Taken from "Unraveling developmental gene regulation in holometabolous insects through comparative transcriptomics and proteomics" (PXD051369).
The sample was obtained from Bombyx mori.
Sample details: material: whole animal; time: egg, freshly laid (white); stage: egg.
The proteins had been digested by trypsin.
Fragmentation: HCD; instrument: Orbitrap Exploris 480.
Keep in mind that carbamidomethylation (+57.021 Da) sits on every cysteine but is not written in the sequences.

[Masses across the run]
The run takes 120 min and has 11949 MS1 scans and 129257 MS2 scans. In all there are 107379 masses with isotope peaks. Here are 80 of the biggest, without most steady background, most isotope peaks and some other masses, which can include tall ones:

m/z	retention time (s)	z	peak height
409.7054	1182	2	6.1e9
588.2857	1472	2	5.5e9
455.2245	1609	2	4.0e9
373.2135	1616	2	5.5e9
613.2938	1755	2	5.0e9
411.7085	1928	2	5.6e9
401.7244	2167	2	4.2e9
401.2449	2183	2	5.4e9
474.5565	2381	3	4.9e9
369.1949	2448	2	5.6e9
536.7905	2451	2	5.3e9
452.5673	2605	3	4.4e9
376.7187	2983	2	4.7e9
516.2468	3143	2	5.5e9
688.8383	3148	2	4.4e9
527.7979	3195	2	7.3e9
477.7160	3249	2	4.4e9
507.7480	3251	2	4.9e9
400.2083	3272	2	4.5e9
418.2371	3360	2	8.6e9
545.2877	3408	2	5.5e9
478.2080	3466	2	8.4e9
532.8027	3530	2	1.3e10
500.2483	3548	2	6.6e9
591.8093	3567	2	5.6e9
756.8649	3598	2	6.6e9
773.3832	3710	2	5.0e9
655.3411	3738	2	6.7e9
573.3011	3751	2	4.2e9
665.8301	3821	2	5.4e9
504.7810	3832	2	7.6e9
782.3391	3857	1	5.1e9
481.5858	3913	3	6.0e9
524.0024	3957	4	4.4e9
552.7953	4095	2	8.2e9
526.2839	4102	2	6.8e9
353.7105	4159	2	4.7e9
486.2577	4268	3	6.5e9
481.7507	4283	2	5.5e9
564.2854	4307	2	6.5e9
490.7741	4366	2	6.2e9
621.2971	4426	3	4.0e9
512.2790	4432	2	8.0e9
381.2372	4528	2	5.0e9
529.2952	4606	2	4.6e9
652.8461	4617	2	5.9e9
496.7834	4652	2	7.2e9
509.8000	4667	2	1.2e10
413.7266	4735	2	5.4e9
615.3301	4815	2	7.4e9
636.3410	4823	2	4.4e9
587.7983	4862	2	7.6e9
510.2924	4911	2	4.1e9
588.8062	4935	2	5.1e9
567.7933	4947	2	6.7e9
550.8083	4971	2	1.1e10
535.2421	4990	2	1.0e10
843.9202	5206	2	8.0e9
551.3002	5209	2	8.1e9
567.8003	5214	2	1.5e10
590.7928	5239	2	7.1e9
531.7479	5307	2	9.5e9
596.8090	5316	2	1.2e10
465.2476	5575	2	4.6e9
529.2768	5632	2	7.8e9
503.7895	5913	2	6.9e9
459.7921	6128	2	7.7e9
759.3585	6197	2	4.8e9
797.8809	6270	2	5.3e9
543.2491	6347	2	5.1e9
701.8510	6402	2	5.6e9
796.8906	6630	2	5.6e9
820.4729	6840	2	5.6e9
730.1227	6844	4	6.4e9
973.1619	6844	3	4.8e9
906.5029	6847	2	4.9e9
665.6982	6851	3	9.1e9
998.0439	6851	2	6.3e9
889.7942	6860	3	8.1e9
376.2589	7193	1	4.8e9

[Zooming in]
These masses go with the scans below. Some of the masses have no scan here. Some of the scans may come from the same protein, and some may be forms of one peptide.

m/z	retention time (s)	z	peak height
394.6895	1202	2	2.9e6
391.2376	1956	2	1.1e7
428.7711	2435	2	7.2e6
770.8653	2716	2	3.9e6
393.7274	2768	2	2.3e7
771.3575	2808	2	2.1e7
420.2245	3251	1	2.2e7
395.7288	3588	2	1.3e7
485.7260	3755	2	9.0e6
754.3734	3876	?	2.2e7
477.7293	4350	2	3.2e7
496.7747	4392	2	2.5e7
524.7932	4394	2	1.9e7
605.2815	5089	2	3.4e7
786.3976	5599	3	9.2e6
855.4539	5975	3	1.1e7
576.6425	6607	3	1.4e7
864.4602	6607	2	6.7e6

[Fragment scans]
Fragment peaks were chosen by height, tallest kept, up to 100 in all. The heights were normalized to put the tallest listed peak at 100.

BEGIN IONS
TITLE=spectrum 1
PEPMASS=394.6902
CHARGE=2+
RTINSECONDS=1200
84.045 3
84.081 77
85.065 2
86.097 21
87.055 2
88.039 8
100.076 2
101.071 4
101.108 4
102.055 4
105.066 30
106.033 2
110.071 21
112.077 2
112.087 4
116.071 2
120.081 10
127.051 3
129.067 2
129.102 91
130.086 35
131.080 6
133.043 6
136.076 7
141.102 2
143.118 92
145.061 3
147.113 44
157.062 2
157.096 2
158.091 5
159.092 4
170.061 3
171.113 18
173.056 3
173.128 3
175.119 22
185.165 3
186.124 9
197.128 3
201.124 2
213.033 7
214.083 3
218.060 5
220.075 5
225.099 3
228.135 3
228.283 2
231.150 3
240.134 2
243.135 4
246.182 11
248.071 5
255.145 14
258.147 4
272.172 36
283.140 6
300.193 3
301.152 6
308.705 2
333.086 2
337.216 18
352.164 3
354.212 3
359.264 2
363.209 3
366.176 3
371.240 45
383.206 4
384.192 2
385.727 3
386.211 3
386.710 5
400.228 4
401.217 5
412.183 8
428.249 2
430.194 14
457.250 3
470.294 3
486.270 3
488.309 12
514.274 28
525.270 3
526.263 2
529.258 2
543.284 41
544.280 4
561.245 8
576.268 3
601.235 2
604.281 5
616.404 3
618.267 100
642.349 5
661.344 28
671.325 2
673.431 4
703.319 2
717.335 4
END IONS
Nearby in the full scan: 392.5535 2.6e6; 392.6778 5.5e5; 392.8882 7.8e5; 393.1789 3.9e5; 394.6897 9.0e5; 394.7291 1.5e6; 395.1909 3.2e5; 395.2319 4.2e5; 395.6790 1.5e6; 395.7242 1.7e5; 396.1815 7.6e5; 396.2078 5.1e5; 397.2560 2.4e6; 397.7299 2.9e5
Peak assignments: 175.119 = y1 +R, 272.172 = y2 +P, 401.217 = y3 +E, 561.245 = y4 +C, 618.267 = y5 +G, 717.335 = y6 +V, 171.113 = b2 +AV, 228.135 = b3 +G, 158.091 = y1-NH3, 255.145 = y2-NH3, 383.206 = y3-H2O, 384.192 = y3-NH3, 601.235 = y5-NH3, 143.118 = a2, 84.045 = imm(E-H2O), 102.055 = imm(E), 112.087 = imm(R-NH3), 133.043 = imm(C(cam))
Candidate: AVGCEPR
Estimated confidence: 0.99
Could also be: -

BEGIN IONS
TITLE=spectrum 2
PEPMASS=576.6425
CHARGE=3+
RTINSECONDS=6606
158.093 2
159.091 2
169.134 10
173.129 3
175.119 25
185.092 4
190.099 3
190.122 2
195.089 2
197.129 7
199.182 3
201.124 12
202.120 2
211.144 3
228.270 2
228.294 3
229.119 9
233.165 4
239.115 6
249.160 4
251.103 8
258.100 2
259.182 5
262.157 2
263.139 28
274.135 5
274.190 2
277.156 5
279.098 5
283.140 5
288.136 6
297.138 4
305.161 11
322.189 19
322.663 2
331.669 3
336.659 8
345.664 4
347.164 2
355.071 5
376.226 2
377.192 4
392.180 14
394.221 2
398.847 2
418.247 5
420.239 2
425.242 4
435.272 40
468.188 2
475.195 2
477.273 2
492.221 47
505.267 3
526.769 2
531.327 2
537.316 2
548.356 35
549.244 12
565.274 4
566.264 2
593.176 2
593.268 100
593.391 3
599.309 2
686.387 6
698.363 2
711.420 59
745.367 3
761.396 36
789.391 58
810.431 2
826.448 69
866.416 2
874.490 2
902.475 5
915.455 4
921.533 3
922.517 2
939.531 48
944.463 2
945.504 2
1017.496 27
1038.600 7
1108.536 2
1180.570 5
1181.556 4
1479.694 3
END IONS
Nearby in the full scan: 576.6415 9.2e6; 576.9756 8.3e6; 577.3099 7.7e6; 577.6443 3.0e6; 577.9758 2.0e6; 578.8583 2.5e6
Peak assignments: 175.119 = y1 +R, 322.189 = y2 +F, 435.272 = y3 +I, 548.356 = y4 +L, 711.420 = y5 +Y, 826.448 = y6 +D, 939.531 = y7 +L, 1038.600 = y8 +V, 377.192 = b3 +RGY, 492.221 = b4 +D, 593.268 = b5 +T, 297.138 = b5^2, 345.664 = b6^2 +P, 789.391 = b7 +V, 902.475 = b8 +L, 1017.496 = b9 +D, 1180.570 = b10 +Y, 158.093 = y1-NH3, 305.161 = y2-NH3, 418.247 = y3-NH3, 531.327 = y4-NH3, 475.195 = b4-NH3, 288.136 = b5-H2O^2, 336.659 = b6-H2O^2, 565.274 = a5, 761.396 = a7, 169.134 = internal PV-CO, 197.129 = internal PV, 201.124 = internal LD-CO, 229.119 = internal LD, 249.160 = internal YL-CO, 251.103 = internal YD-CO, 277.156 = internal YL, 279.098 = internal YD, 392.180 = internal LDY, 425.242 = internal PVLD, 505.267 = internal LDYL
Candidate: RGYDTPVLDYLIFR
Estimated confidence: 0.99
Could also be: -

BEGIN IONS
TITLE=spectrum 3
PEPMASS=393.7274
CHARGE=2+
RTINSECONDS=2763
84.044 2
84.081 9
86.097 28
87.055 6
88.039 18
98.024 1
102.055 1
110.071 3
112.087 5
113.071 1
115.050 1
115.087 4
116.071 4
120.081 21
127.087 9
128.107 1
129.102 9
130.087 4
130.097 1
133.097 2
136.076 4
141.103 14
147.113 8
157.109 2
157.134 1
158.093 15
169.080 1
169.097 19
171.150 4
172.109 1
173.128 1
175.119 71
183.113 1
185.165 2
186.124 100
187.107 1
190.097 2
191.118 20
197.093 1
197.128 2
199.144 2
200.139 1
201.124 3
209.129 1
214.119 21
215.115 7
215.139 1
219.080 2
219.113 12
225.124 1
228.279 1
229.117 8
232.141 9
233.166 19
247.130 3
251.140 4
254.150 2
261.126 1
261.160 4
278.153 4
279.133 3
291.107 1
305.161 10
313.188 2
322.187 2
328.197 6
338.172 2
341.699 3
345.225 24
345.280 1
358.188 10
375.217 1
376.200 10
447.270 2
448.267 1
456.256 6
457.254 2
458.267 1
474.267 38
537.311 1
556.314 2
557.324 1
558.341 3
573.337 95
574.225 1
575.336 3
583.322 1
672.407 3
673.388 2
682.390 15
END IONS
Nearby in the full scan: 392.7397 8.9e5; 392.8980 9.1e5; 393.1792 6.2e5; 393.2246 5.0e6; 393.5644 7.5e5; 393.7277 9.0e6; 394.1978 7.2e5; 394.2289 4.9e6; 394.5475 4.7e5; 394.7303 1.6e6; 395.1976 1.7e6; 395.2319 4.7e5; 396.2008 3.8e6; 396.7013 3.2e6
Peak assignments: 175.119 = y1 +R, 232.141 = y2 +G, 345.225 = y3 +L, 474.267 = y4 +E, 573.337 = y5 +V, 672.407 = y6 +V, 214.119 = b2 +NV, 313.188 = b3 +V, 157.109 = y1-H2O, 158.093 = y1-NH3, 215.115 = y2-NH3, 328.197 = y3-NH3, 456.256 = y4-H2O, 556.314 = y5-NH3, 197.093 = b2-NH3, 87.055 = a1, 186.124 = a2, 171.150 = internal VV-CO, 199.144 = internal VV, 201.124 = internal VE-CO, 229.117 = internal VE, 84.044 = imm(E-H2O), 86.097 = imm(L/I), 102.055 = imm(E), 112.087 = imm(R-NH3)
Candidate: NVVELGR
Estimated confidence: 0.99
Could also be: -

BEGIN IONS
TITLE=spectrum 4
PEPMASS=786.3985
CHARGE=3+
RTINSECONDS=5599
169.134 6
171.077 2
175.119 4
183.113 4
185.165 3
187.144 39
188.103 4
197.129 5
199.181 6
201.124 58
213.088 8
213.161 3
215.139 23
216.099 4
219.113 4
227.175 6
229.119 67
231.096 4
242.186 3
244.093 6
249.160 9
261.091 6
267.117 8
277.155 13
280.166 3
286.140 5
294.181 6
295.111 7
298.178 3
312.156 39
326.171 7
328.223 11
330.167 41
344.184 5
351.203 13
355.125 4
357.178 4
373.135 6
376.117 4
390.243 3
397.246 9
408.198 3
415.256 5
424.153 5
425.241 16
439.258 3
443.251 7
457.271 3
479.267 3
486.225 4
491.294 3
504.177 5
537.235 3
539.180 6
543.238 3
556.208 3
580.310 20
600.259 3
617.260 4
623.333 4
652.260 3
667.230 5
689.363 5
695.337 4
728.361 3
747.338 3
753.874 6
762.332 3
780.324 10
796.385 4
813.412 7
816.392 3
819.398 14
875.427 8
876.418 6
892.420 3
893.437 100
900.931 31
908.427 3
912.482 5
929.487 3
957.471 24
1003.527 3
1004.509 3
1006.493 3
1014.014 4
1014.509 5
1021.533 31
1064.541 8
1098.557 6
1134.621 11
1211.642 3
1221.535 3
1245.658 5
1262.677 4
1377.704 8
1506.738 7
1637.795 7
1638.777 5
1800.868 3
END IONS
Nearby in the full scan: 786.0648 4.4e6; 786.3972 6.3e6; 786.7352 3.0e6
Peak assignments: 294.181 = y2 +FK, 351.203 = y3 +G, 479.267 = y4 +Q, 580.310 = y5 +T, 695.337 = y6 +D, 796.385 = y7 +T, 893.437 = y8 +P, 1021.533 = y9 +K, 1134.621 = y10 +L, 1262.677 = y11 +Q, 1377.704 = y12 +D, 1506.738 = y13 +E, 753.874 = y13^2, 1637.795 = y14 +M, 819.398 = y14^2, 900.931 = y15^2 +Y, 957.471 = y16^2 +I, 1014.014 = y17^2 +I, 1064.541 = y18^2 +T, 229.119 = b2 +VE, 330.167 = b3 +T, 443.251 = b4 +I, 277.155 = y2-NH3, 875.427 = y8-H2O, 876.418 = y8-NH3, 1003.527 = y9-H2O, 1004.509 = y9-NH3, 1245.658 = y11-NH3, 623.333 = y11-NH3^2, 892.420 = y15-NH3^2, 312.156 = b3-H2O, 425.241 = b4-H2O, 201.124 = a2, 415.256 = a4, 187.144 = internal TI-CO, 197.129 = internal TI-H2O, 199.181 = internal II-CO, 213.088 = internal ET-H2O, 215.139 = internal TI, 216.099 = internal DQ-CO, 227.175 = internal II, 231.096 = internal ET, 242.186 = internal LK, 244.093 = internal DQ, 261.091 = internal ME, 267.117 = internal YM-CO, 295.111 = internal YM, 326.171 = internal ETI-H2O, 328.223 = internal TII, 344.184 = internal ETI, 355.125 = internal EDQ-H2O, 357.178 = internal DQL, 373.135 = internal EDQ, 376.117 = internal MED, 408.198 = internal IYM, 424.153 = internal YME, 504.177 = internal MEDQ, 537.235 = internal IYME, 539.180 = internal YMED, 543.238 = internal PTDTQ, 1014.509 = y17^2 iso1
Candidate: VETIIYMEDQLKPTDTQGFK via the M+1 peak
Estimated confidence: 0.99
Could also be: -

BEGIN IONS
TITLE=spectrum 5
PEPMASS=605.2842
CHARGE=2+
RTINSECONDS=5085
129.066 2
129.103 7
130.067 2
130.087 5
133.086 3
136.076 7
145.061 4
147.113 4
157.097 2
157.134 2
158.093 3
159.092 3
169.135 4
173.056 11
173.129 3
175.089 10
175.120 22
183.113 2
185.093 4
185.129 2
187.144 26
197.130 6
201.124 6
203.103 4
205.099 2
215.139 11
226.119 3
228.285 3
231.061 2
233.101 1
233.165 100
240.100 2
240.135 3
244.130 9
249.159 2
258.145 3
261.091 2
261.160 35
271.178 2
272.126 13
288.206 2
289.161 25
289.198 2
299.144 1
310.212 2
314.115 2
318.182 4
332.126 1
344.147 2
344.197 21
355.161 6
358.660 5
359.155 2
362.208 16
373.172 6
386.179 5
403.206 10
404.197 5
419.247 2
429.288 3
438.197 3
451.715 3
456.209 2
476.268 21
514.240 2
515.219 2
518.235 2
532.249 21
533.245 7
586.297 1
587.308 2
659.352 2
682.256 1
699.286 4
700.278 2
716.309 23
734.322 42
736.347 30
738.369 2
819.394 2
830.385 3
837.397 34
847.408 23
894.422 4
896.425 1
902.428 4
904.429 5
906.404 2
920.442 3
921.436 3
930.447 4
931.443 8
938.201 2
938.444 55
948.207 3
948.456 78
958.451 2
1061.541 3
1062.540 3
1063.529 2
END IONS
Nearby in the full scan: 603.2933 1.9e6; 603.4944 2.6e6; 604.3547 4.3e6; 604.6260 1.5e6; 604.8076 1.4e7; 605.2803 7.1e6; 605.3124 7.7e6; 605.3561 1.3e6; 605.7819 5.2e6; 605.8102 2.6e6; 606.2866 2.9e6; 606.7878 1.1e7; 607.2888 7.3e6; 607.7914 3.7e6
Peak assignments: 175.120 = y1 +R, 288.206 = y2 +L, 419.247 = y3 +M, 476.268 = y4 +G, 736.347 = y6 +ME, 837.397 = y7 +T, 938.444 = y8 +T, 173.056 = b2 +DG, 272.126 = b3 +V, 373.172 = b4 +T, 158.093 = y1-NH3, 271.178 = y2-NH3, 587.308 = y5-H2O, 819.394 = y7-H2O, 920.442 = y8-H2O, 355.161 = b4-H2O, 456.209 = b5-H2O, 145.061 = a2, 244.130 = a3, 240.135 = internal GVT-H2O, 258.145 = internal GVT
Candidate: DGVTTMEGMLR
Estimated confidence: 0.99
Could also be: -

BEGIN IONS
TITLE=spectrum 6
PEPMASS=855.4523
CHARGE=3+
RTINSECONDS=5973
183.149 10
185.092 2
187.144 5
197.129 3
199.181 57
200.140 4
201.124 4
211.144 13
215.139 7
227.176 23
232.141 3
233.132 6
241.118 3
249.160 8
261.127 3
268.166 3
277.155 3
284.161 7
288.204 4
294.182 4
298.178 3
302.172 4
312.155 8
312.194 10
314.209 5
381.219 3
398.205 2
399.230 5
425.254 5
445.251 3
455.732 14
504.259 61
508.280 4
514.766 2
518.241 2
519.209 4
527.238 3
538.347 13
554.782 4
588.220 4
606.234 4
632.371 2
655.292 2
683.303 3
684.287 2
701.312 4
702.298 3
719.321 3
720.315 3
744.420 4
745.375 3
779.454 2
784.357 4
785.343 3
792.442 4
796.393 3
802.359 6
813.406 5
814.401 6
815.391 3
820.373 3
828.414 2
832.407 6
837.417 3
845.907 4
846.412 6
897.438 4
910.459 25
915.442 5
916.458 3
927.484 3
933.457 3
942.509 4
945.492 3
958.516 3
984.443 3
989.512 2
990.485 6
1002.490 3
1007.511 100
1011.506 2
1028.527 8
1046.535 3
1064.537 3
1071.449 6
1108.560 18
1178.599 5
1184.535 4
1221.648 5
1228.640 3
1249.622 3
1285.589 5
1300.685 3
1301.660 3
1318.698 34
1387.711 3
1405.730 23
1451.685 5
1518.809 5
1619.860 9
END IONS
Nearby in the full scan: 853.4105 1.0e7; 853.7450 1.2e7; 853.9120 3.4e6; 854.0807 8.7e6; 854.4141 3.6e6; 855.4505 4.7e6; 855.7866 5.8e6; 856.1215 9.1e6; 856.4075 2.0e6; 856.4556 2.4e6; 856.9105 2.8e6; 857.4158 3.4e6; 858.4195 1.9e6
Peak assignments: 288.204 = y2 +LR, 538.347 = y4 +LH, 813.406 = y6 +CD, 910.459 = y7 +P, 455.732 = y7^2, 1007.511 = y8 +P, 504.259 = y8^2, 1108.560 = y9 +T, 554.782 = y9^2, 1221.648 = y10 +L, 1318.698 = y11 +P, 1405.730 = y12 +S, 1518.809 = y13 +I, 1619.860 = y14 +T, 227.176 = b2 +II, 314.209 = b3 +S, 745.375 = b7, 832.407 = b8 +S, 945.492 = b9 +I, 1046.535 = b10 +T, 398.205 = y6-H2O^2, 990.485 = y8-NH3, 1300.685 = y11-H2O, 1301.660 = y11-NH3, 1387.711 = y12-H2O, 958.516 = y17-H2O^2, 814.401 = b8-H2O, 927.484 = b9-H2O, 1028.527 = b10-H2O, 1228.640 = b12-H2O, 199.181 = a2, 183.149 = internal PL-CO, 185.092 = internal SP, 187.144 = internal IT-CO, 197.129 = internal IT-H2O, 201.124 = internal IS, 211.144 = internal PL, 215.139 = internal IT, 284.161 = internal SIT-H2O, 294.182 = internal PLT-H2O, 298.178 = internal ISP, 302.172 = internal SIT, 312.194 = internal PLT, 720.315 = internal PPCDLH
Candidate: IISSTENSITISPLTPPCDLHLR
Estimated confidence: 0.99
Could also be: -

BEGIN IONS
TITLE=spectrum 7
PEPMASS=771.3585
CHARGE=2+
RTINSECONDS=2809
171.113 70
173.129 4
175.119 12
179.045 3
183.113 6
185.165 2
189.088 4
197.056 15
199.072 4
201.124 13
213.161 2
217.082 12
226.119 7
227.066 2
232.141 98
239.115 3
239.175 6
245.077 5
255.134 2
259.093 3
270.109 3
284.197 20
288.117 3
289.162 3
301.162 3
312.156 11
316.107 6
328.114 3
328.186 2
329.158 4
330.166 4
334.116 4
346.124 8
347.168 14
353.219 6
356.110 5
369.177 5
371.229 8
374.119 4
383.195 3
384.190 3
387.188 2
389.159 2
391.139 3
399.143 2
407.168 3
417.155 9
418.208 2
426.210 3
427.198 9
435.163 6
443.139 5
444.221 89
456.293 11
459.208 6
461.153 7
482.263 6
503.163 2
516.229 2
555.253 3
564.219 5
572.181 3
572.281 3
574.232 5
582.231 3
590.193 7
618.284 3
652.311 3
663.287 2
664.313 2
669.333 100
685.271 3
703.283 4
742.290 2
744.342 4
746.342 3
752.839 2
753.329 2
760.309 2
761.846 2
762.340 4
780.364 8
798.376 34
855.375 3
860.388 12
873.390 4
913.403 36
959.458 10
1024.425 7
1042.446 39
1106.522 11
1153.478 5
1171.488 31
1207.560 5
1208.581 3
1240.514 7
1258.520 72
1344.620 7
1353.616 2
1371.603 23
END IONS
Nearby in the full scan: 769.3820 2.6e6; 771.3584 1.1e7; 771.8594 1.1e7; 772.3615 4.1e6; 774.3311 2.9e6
Peak assignments: 175.119 = y1 +R, 232.141 = y2 +G, 347.168 = y3 +N(deam), 444.221 = y4 +P, 572.281 = y5 +Q, 669.333 = y6 +P, 798.376 = y7 +E, 913.403 = y8 +D, 1042.446 = y9 +E, 1171.488 = y10 +E, 1258.520 = y11 +S, 1371.603 = y12 +L, 171.113 = b2 +AV, 284.197 = b3 +L, 371.229 = b4 +S, 744.342 = b7 +EED, 873.390 = b8 +E, 329.158 = y3-H2O, 426.210 = y4-H2O, 427.198 = y4-NH3, 555.253 = y5-NH3, 652.311 = y6-NH3, 780.364 = y7-H2O, 1024.425 = y9-H2O, 1153.478 = y10-H2O, 1240.514 = y11-H2O, 353.219 = b4-H2O, 482.263 = b5-H2O, 855.375 = b8-H2O, 173.129 = internal LS-CO, 183.113 = internal LS-H2O, 185.165 = internal VL-CO, 189.088 = internal SE-CO, 199.072 = internal SE-H2O, 201.124 = internal LS, 213.161 = internal VL, 217.082 = internal SE, 226.119 = internal PQ, 227.066 = internal ED-H2O, 245.077 = internal ED, 259.093 = internal EE, 270.109 = internal PN(deam)G, 312.156 = internal LSE-H2O, 328.114 = internal SEE-H2O, 330.166 = internal LSE, 346.124 = internal SEE, 356.110 = internal EED-H2O, 374.119 = internal EED, 459.208 = internal LSEE, 461.153 = internal SEED, 503.163 = internal EEDE
Candidate: AVLSEEDEPQPN(deam)GR
Estimated confidence: 0.99
Could also be: -

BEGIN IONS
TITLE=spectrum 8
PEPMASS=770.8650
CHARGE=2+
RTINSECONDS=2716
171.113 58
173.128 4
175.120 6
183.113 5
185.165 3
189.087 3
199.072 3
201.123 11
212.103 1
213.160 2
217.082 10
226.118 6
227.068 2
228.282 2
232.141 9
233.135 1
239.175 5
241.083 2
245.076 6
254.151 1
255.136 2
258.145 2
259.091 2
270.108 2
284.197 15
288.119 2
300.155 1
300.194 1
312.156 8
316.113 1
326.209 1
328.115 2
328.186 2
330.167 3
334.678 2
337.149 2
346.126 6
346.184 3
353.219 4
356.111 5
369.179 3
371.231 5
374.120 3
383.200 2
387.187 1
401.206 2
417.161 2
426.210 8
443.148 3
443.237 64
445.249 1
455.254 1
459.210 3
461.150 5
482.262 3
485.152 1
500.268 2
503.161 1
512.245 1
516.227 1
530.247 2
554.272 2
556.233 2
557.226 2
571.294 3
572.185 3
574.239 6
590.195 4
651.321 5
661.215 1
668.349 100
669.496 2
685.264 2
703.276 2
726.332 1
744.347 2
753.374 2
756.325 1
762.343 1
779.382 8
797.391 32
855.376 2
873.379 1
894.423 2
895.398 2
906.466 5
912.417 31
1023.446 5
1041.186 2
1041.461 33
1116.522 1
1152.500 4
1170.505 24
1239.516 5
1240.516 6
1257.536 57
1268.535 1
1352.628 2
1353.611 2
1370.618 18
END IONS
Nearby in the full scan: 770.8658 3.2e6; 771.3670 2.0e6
Compared with scan 7, this peptide measures about 0.99 Da lighter. The peaks in common include that scan's b2, b3, b4, b7, b8, y1 and y2. Moved by the same mass: scan 7's y3 to 346.184, y4 to 443.237, y5 to 571.294, y6 to 668.349, y7 to 797.391.
Peak assignments: 175.120 = y1 +R, 232.141 = y2 +G, 346.184 = y3 +N, 443.237 = y4 +P, 571.294 = y5 +Q, 668.349 = y6 +P, 797.391 = y7 +E, 912.417 = y8 +D, 1041.461 = y9 +E, 1170.505 = y10 +E, 1257.536 = y11 +S, 1370.618 = y12 +L, 171.113 = b2 +AV, 284.197 = b3 +L, 371.231 = b4 +S, 500.268 = b5 +E, 744.347 = b7 +ED, 873.379 = b8 +E, 426.210 = y4-NH3, 554.272 = y5-NH3, 651.321 = y6-NH3, 779.382 = y7-H2O, 895.398 = y8-NH3, 1023.446 = y9-H2O, 1152.500 = y10-H2O, 1239.516 = y11-H2O, 1240.516 = y11-NH3, 353.219 = b4-H2O, 482.262 = b5-H2O, 726.332 = b7-H2O, 855.376 = b8-H2O, 173.128 = internal LS-CO, 183.113 = internal LS-H2O, 185.165 = internal VL-CO, 189.087 = internal SE-CO, 199.072 = internal SE-H2O, 201.123 = internal LS, 212.103 = internal PN, 213.160 = internal VL, 217.082 = internal SE, 226.118 = internal PQ, 227.068 = internal ED-H2O, 241.083 = internal EE-H2O, 245.076 = internal ED, 259.091 = internal EE, 300.194 = internal VLS, 312.156 = internal LSE-H2O, 328.115 = internal SEE-H2O, 330.167 = internal LSE, 346.126 = internal SEE, 356.111 = internal EED-H2O, 374.120 = internal EED, 459.210 = internal LSEE, 461.150 = internal SEED, 503.161 = internal EEDE
Candidate: AVLSEEDEPQPNGR
Estimated confidence: 0.99
Could also be: -

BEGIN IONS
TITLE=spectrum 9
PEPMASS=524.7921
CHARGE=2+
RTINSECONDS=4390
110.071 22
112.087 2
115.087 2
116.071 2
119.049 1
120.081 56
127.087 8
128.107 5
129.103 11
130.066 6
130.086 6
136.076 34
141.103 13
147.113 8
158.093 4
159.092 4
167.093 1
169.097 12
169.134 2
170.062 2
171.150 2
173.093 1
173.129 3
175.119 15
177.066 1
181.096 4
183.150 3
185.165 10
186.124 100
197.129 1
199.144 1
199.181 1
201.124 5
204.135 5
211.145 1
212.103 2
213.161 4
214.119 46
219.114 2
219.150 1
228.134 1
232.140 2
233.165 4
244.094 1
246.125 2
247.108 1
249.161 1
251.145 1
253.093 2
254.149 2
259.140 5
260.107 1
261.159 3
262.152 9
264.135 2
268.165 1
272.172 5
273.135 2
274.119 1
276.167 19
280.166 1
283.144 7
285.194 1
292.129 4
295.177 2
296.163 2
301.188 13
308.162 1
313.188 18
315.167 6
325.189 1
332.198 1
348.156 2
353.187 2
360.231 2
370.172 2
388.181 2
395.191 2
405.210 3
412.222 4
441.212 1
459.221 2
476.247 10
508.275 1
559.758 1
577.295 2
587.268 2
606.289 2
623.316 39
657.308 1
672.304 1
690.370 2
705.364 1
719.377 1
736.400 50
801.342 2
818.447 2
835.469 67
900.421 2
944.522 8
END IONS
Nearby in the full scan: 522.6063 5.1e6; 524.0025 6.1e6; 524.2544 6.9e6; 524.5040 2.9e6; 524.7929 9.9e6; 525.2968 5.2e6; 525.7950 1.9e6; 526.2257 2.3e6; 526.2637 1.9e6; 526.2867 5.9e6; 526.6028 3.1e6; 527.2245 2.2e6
Peak assignments: 175.119 = y1 +R, 276.167 = y2 +T, 405.210 = y3 +E, 476.247 = y4 +A, 623.316 = y5 +F, 736.400 = y6 +I, 835.469 = y7 +V, 214.119 = b2 +NV, 313.188 = b3 +V, 158.093 = y1-NH3, 259.140 = y2-NH3, 388.181 = y3-NH3, 459.221 = y4-NH3, 606.289 = y5-NH3, 719.377 = y6-NH3, 818.447 = y7-NH3, 295.177 = b3-H2O, 296.163 = b3-NH3, 186.124 = a2, 285.194 = a3, 171.150 = internal VV-CO, 185.165 = internal VI-CO, 199.144 = internal VV, 213.161 = internal VI, 219.114 = internal FA, 233.165 = internal IF-CO, 261.159 = internal IF, 332.198 = internal IFA, 348.156 = internal FAE, 360.231 = internal VIF, 112.087 = imm(R-NH3), 120.081 = imm(F)
Candidate: NVVIFAETR
Estimated confidence: 0.99
Could also be: -

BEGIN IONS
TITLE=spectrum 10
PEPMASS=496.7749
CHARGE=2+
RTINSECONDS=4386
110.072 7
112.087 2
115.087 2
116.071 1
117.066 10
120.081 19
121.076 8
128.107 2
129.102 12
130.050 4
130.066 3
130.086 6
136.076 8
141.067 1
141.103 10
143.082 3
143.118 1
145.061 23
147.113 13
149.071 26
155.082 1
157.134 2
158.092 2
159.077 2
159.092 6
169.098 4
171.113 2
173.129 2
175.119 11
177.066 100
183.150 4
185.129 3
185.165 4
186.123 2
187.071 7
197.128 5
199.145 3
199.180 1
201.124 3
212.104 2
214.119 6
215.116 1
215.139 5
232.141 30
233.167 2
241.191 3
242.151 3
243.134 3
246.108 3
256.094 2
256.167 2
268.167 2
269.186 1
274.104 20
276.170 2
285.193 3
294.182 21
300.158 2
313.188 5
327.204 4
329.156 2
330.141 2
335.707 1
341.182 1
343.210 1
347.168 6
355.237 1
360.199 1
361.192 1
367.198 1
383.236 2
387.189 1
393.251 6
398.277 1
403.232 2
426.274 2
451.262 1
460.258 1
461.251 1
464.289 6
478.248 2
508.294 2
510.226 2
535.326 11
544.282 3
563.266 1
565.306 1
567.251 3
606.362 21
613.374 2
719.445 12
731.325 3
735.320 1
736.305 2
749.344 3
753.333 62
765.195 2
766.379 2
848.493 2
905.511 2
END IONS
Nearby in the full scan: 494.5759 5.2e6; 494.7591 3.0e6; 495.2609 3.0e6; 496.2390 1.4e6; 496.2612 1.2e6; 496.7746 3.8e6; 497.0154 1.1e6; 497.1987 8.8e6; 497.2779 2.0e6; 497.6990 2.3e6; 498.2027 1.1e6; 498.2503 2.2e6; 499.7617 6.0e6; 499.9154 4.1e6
Peak assignments: 147.113 = y1 +K, 294.182 = y2 +F, 393.251 = y3 +V, 464.289 = y4 +A, 535.326 = y5 +A, 268.167 = y5^2, 606.362 = y6 +A, 719.445 = y7 +L, 848.493 = y8 +E, 905.511 = y9 +G, 145.061 = b2 +SG, 274.104 = b3 +E, 387.189 = b4 +L, 129.102 = y1-H2O, 130.086 = y1-NH3, 276.170 = y2-H2O, 256.094 = b3-H2O, 117.066 = a2, 246.108 = a3, 214.119 = internal AAA, 242.151 = internal AAV, 256.167 = internal LAA, 300.158 = internal GEL, 313.188 = internal AAAV, 327.204 = internal LAAA, 120.081 = imm(F)
Candidate: SGELAAAVFK
Estimated confidence: 0.99
Could also be: -

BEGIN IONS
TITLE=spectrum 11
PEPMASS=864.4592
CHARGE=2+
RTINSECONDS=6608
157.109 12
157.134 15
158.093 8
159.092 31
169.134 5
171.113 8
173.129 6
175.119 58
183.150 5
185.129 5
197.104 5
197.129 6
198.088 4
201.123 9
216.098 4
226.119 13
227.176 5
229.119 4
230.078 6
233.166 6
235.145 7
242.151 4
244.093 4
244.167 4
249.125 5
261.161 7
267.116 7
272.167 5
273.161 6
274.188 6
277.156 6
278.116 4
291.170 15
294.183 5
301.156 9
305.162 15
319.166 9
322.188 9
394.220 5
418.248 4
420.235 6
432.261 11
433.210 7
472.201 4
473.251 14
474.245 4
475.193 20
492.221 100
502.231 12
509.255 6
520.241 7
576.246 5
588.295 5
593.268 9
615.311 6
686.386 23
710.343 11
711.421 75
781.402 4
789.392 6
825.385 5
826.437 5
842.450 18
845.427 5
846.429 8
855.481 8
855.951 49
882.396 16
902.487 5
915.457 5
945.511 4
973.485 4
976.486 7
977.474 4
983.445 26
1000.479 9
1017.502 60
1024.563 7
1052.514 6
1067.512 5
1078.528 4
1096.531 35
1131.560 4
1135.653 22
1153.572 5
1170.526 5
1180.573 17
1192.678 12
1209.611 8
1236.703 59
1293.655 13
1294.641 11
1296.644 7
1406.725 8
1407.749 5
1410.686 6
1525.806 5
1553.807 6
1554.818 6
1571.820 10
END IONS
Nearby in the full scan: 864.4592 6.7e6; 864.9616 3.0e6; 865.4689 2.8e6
The same neutral mass as scan 2, in a different charge state and at about the same time. Shared peaks include that scan's b4, b5, b7, b9, b10, y1, y2 and y5.
Peak assignments: 175.119 = y1 +R, 322.188 = y2 +F, 711.421 = y5 +YLI, 1135.653 = y9, 1236.703 = y10 +T, 1571.820 = y13 +GYD, 492.221 = b4, 593.268 = b5 +T, 789.392 = b7 +PV, 1017.502 = b9 +LD, 509.255 = b9^2, 1180.573 = b10 +Y, 1293.655 = b11 +L, 1406.725 = b12 +I, 1553.807 = b13 +F, 157.109 = y1-H2O, 158.093 = y1-NH3, 305.162 = y2-NH3, 418.248 = y3-NH3, 197.104 = b2-NH3, 475.193 = b4-NH3, 576.246 = b5-NH3, 1000.479 = b9-NH3, 1525.806 = a13, 855.951 = p-NH3^2, 169.134 = internal PV-CO, 197.129 = internal PV, 201.123 = internal LD-CO, 227.176 = internal LI, 229.119 = internal LD, 233.166 = internal IF-CO, 261.161 = internal IF, 277.156 = internal YL, 1554.818 = b13 iso1
Candidate: RGYDTPVLDYLIFR
Estimated confidence: 0.99
Could also be: -

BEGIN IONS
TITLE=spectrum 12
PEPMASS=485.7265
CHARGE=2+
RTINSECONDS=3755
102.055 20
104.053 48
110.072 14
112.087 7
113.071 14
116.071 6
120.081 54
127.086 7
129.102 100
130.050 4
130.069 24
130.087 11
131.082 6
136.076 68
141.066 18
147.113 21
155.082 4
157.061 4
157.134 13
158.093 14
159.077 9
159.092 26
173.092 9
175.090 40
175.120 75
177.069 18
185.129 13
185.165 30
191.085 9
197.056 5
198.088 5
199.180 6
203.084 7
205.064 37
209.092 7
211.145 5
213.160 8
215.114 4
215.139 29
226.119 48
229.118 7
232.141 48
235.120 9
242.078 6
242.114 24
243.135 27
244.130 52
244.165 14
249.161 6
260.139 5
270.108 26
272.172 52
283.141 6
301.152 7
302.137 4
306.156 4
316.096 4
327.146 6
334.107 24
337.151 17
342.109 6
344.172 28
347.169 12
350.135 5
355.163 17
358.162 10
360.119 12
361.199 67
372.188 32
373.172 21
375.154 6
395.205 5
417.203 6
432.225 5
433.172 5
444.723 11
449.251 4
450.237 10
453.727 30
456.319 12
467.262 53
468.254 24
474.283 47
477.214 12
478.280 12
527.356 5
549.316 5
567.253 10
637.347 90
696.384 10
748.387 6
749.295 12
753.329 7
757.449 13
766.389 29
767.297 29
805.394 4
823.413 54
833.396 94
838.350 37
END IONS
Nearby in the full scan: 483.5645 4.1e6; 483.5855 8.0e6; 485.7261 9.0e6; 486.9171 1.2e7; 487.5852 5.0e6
Peak assignments: 175.120 = y1 +R, 361.199 = y2 +W, 474.283 = y3 +I, 637.347 = y4 +Y, 766.389 = y5 +E, 823.413 = y6 +G, 205.064 = b2 +M(ox)G, 334.107 = b3 +E, 158.093 = y1-NH3, 344.172 = y2-NH3, 748.387 = y5-H2O, 805.394 = y6-H2O, 141.066 = b2-CH4SO, 270.108 = b3-CH4SO, 316.096 = b3-H2O, 433.172 = b4-CH4SO, 177.069 = a2, 453.727 = p-CH4SO^2, 477.214 = p-NH3^2, 350.135 = internal GEY, 102.055 = imm(E), 104.053 = imm(M), 112.087 = imm(R-NH3), 136.076 = imm(Y), 159.092 = imm(W)
Candidate: M(ox)GEYIWR
Estimated confidence: 0.99
Could also be: -

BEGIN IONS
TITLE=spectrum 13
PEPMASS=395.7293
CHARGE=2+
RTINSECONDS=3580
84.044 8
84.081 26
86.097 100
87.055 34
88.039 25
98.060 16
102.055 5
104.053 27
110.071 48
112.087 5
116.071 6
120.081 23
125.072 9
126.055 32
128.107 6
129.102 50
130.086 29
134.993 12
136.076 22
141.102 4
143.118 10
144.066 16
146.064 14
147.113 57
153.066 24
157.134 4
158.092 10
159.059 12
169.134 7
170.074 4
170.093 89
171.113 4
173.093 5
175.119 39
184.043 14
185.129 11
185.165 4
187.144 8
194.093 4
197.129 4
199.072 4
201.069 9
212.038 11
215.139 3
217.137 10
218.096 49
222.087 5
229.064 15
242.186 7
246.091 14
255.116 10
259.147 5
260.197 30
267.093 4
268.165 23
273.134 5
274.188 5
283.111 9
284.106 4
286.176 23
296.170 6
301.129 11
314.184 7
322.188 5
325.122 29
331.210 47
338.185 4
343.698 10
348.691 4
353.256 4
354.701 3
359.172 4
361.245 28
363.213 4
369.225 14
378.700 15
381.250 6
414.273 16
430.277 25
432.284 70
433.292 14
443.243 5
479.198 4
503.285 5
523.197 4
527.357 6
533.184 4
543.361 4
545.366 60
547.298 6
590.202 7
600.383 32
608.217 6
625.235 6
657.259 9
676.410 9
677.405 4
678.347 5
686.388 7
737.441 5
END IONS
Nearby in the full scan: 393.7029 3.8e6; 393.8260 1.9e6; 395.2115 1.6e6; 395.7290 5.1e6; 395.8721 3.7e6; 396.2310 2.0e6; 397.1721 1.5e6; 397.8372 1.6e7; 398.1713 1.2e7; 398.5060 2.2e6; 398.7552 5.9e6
Peak assignments: 147.113 = y1 +K, 260.197 = y2 +L, 361.245 = y3 +T, 432.284 = y4 +A, 545.366 = y5 +L, 676.410 = y6 +M, 246.091 = b2 +NM, 359.172 = b3 +L, 129.102 = y1-H2O, 130.086 = y1-NH3, 242.186 = y2-H2O, 414.273 = y4-H2O, 527.357 = y5-H2O, 229.064 = b2-NH3, 87.055 = a1, 218.096 = a2, 268.165 = internal LAT-H2O, 286.176 = internal LAT, 84.081 = imm(K-NH3), 86.097 = imm(L/I), 104.053 = imm(M)
Candidate: NMLATLK
Estimated confidence: 0.99
Could also be: -

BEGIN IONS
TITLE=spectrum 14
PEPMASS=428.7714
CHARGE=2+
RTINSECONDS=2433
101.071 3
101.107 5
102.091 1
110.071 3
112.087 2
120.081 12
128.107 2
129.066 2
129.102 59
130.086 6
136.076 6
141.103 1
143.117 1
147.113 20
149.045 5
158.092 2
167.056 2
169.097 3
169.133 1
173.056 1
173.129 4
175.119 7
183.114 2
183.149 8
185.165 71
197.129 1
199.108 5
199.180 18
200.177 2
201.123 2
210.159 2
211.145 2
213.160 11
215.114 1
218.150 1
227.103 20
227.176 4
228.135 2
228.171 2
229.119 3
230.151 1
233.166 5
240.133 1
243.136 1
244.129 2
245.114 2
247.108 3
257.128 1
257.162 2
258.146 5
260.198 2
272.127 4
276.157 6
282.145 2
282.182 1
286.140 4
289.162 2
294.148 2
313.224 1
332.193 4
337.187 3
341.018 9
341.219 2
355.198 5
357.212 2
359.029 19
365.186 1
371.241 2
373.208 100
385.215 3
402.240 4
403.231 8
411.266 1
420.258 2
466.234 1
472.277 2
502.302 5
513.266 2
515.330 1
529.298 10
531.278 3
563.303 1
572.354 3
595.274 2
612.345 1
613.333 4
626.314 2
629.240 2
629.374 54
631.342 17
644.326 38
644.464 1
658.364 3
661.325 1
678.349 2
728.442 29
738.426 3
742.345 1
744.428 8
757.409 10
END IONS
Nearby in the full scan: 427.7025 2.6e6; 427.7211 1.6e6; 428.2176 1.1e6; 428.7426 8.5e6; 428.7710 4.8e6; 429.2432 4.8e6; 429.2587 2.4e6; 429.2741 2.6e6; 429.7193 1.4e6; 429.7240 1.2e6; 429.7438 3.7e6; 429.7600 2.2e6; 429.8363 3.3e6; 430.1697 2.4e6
Peak assignments: 175.119 = y1 +R, 289.162 = y3 +GG, 515.330 = y5 +LL, 572.354 = y6 +G, 629.374 = y7 +G, 728.442 = y8 +V, 228.171 = b2 +KV, 158.092 = y1-NH3, 215.114 = y2-NH3, 612.345 = y7-NH3, 210.159 = b2-H2O, 211.145 = b2-NH3, 101.107 = a1, 200.177 = a2, 420.258 = p-NH3^2, 112.087 = imm(R-NH3)
Candidate: KVGGLLGGR
Estimated confidence: 0.99
Could also be: -

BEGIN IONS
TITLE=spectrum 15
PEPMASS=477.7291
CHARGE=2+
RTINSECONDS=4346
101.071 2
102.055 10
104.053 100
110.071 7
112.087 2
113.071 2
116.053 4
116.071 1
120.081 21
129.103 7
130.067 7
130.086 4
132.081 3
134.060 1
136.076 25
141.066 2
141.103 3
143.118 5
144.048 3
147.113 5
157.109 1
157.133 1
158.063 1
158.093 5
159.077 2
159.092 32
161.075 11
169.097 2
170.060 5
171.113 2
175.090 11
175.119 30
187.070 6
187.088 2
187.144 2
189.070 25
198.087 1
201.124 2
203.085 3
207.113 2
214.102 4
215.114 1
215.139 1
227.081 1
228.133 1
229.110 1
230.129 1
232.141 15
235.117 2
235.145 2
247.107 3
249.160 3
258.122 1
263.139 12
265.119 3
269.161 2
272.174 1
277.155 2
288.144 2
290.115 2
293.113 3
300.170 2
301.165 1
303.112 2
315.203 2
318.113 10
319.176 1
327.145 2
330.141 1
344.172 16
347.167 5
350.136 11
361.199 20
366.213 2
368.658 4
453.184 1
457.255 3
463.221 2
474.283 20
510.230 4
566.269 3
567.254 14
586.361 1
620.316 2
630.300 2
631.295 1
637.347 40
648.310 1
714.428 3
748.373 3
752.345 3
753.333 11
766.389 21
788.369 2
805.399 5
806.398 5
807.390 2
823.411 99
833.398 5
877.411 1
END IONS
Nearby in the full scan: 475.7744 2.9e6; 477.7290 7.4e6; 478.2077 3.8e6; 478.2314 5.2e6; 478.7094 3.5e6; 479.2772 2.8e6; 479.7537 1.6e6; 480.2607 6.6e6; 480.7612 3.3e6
Compared with scan 12, the neutral mass is about 15.99 Da lighter. Recurring here: scan 12's y1, y2, y3, y4, y5 and y6. Shifted by that mass: that scan's b2 to 189.070, b3 to 318.113.
Peak assignments: 175.119 = y1 +R, 361.199 = y2 +W, 474.283 = y3 +I, 637.347 = y4 +Y, 319.176 = y4^2, 766.389 = y5 +E, 823.411 = y6 +G, 189.070 = b2 +MG, 318.113 = b3 +E, 157.109 = y1-H2O, 158.093 = y1-NH3, 344.172 = y2-NH3, 457.255 = y3-NH3, 620.316 = y4-NH3, 748.373 = y5-H2O, 805.399 = y6-H2O, 161.075 = a2, 290.115 = a3, 159.077 = internal GE-CO, 187.070 = internal GE, 249.160 = internal YI-CO, 265.119 = internal EY-CO, 272.174 = internal IW-CO, 277.155 = internal YI, 293.113 = internal EY, 300.170 = internal IW, 350.136 = internal GEY, 463.221 = internal GEYI, 102.055 = imm(E), 104.053 = imm(M), 112.087 = imm(R-NH3), 136.076 = imm(Y), 159.092 = imm(W), 806.398 = y6-H2O iso1
Candidate: MGEYIWR
Estimated confidence: 0.99
Could also be: -

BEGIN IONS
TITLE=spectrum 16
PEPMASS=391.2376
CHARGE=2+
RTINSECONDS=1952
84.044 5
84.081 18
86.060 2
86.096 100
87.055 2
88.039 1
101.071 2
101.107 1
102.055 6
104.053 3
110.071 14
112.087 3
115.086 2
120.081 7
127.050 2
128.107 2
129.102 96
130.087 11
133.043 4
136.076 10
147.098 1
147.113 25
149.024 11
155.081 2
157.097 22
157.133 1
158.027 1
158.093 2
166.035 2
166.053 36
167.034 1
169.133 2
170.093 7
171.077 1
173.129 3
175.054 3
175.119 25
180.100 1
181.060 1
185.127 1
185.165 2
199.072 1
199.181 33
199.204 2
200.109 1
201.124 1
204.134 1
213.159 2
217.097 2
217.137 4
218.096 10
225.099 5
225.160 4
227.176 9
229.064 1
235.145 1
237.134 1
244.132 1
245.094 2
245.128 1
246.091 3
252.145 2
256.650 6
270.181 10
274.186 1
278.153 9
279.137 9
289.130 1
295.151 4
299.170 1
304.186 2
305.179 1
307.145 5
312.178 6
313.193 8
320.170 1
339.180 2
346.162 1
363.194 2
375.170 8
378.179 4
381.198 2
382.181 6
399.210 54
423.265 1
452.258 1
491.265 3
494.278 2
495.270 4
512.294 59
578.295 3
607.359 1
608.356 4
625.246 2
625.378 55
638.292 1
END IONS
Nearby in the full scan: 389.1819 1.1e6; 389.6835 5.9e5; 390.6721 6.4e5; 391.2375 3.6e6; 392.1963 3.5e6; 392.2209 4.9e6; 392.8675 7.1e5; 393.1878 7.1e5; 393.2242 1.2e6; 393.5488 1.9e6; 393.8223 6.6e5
Peak assignments: 175.119 = y1 +R, 312.178 = y2 +H, 399.210 = y3 +S, 512.294 = y4 +L, 256.650 = y4^2, 625.378 = y5 +L, 313.193 = y5^2, 157.097 = b2 +GV, 270.181 = b3 +L, 607.359 = b6 +LSH, 158.093 = y1-NH3, 295.151 = y2-NH3, 381.198 = y3-H2O, 382.181 = y3-NH3, 495.270 = y4-NH3, 608.356 = y5-NH3, 129.102 = a2, 173.129 = internal LS-CO, 185.165 = internal VL-CO, 199.181 = internal LL-CO, 201.124 = internal LS, 213.159 = internal VL, 225.099 = internal SH, 227.176 = internal LL, 86.096 = imm(L/I), 110.071 = imm(H), 112.087 = imm(R-NH3)
Candidate: GVLLSHR
Estimated confidence: 0.95
Could also be: -

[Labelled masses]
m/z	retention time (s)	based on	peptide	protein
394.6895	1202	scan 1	AVGCEPR	long-chain-fatty-acid--CoA ligase (A0A8R2DK44)
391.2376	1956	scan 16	GVLLSHR	long-chain-fatty-acid--CoA ligase (A0A8R2DK44)
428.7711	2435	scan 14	KVGGLLGGR	long-chain-fatty-acid--CoA ligase (A0A8R2DK44)
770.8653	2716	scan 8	AVLSEEDEPQPNGR	long-chain-fatty-acid--CoA ligase (A0A8R2DK44)
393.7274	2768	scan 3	NVVELGR	long-chain-fatty-acid--CoA ligase (A0A8R2DK44)
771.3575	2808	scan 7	AVLSEEDEPQPN(deam)GR	long-chain-fatty-acid--CoA ligase (A0A8R2DK44)
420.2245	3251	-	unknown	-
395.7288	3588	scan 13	NMLATLK	long-chain-fatty-acid--CoA ligase (A0A8R2DK44)
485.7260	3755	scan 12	M(ox)GEYIWR	long-chain-fatty-acid--CoA ligase (A0A8R2DK44)
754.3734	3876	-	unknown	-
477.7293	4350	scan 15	MGEYIWR	long-chain-fatty-acid--CoA ligase (A0A8R2DK44)
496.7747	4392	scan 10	SGELAAAVFK	long-chain-fatty-acid--CoA ligase (A0A8R2DK44)
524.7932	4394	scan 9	NVVIFAETR	long-chain-fatty-acid--CoA ligase (A0A8R2DK44)
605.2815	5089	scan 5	DGVTTMEGMLR	long-chain-fatty-acid--CoA ligase (A0A8R2DK44)
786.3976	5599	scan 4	VETIIYMEDQLKPTDTQGFK via the M+1 peak	long-chain-fatty-acid--CoA ligase (A0A8R2DK44)
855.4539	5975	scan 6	IISSTENSITISPLTPPCDLHLR	long-chain-fatty-acid--CoA ligase (A0A8R2DK44)
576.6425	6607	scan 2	RGYDTPVLDYLIFR	long-chain-fatty-acid--CoA ligase (A0A8R2DK44)
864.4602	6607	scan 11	RGYDTPVLDYLIFR	long-chain-fatty-acid--CoA ligase (A0A8R2DK44)

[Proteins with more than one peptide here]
- Scans 1, 2, 3, 4, 5, 6, 7, 8, 9, 10, 11, 12, 13, 14, 15 and 16: 13 peptides of long-chain-fatty-acid--CoA ligase (A0A8R2DK44). These scans cover residues 63-85, 89-99, 115-128, 135-141, 159-165, 167-175, 236-255, 265-271, 308-321, 412-421 and 433-455 of its 731 residues.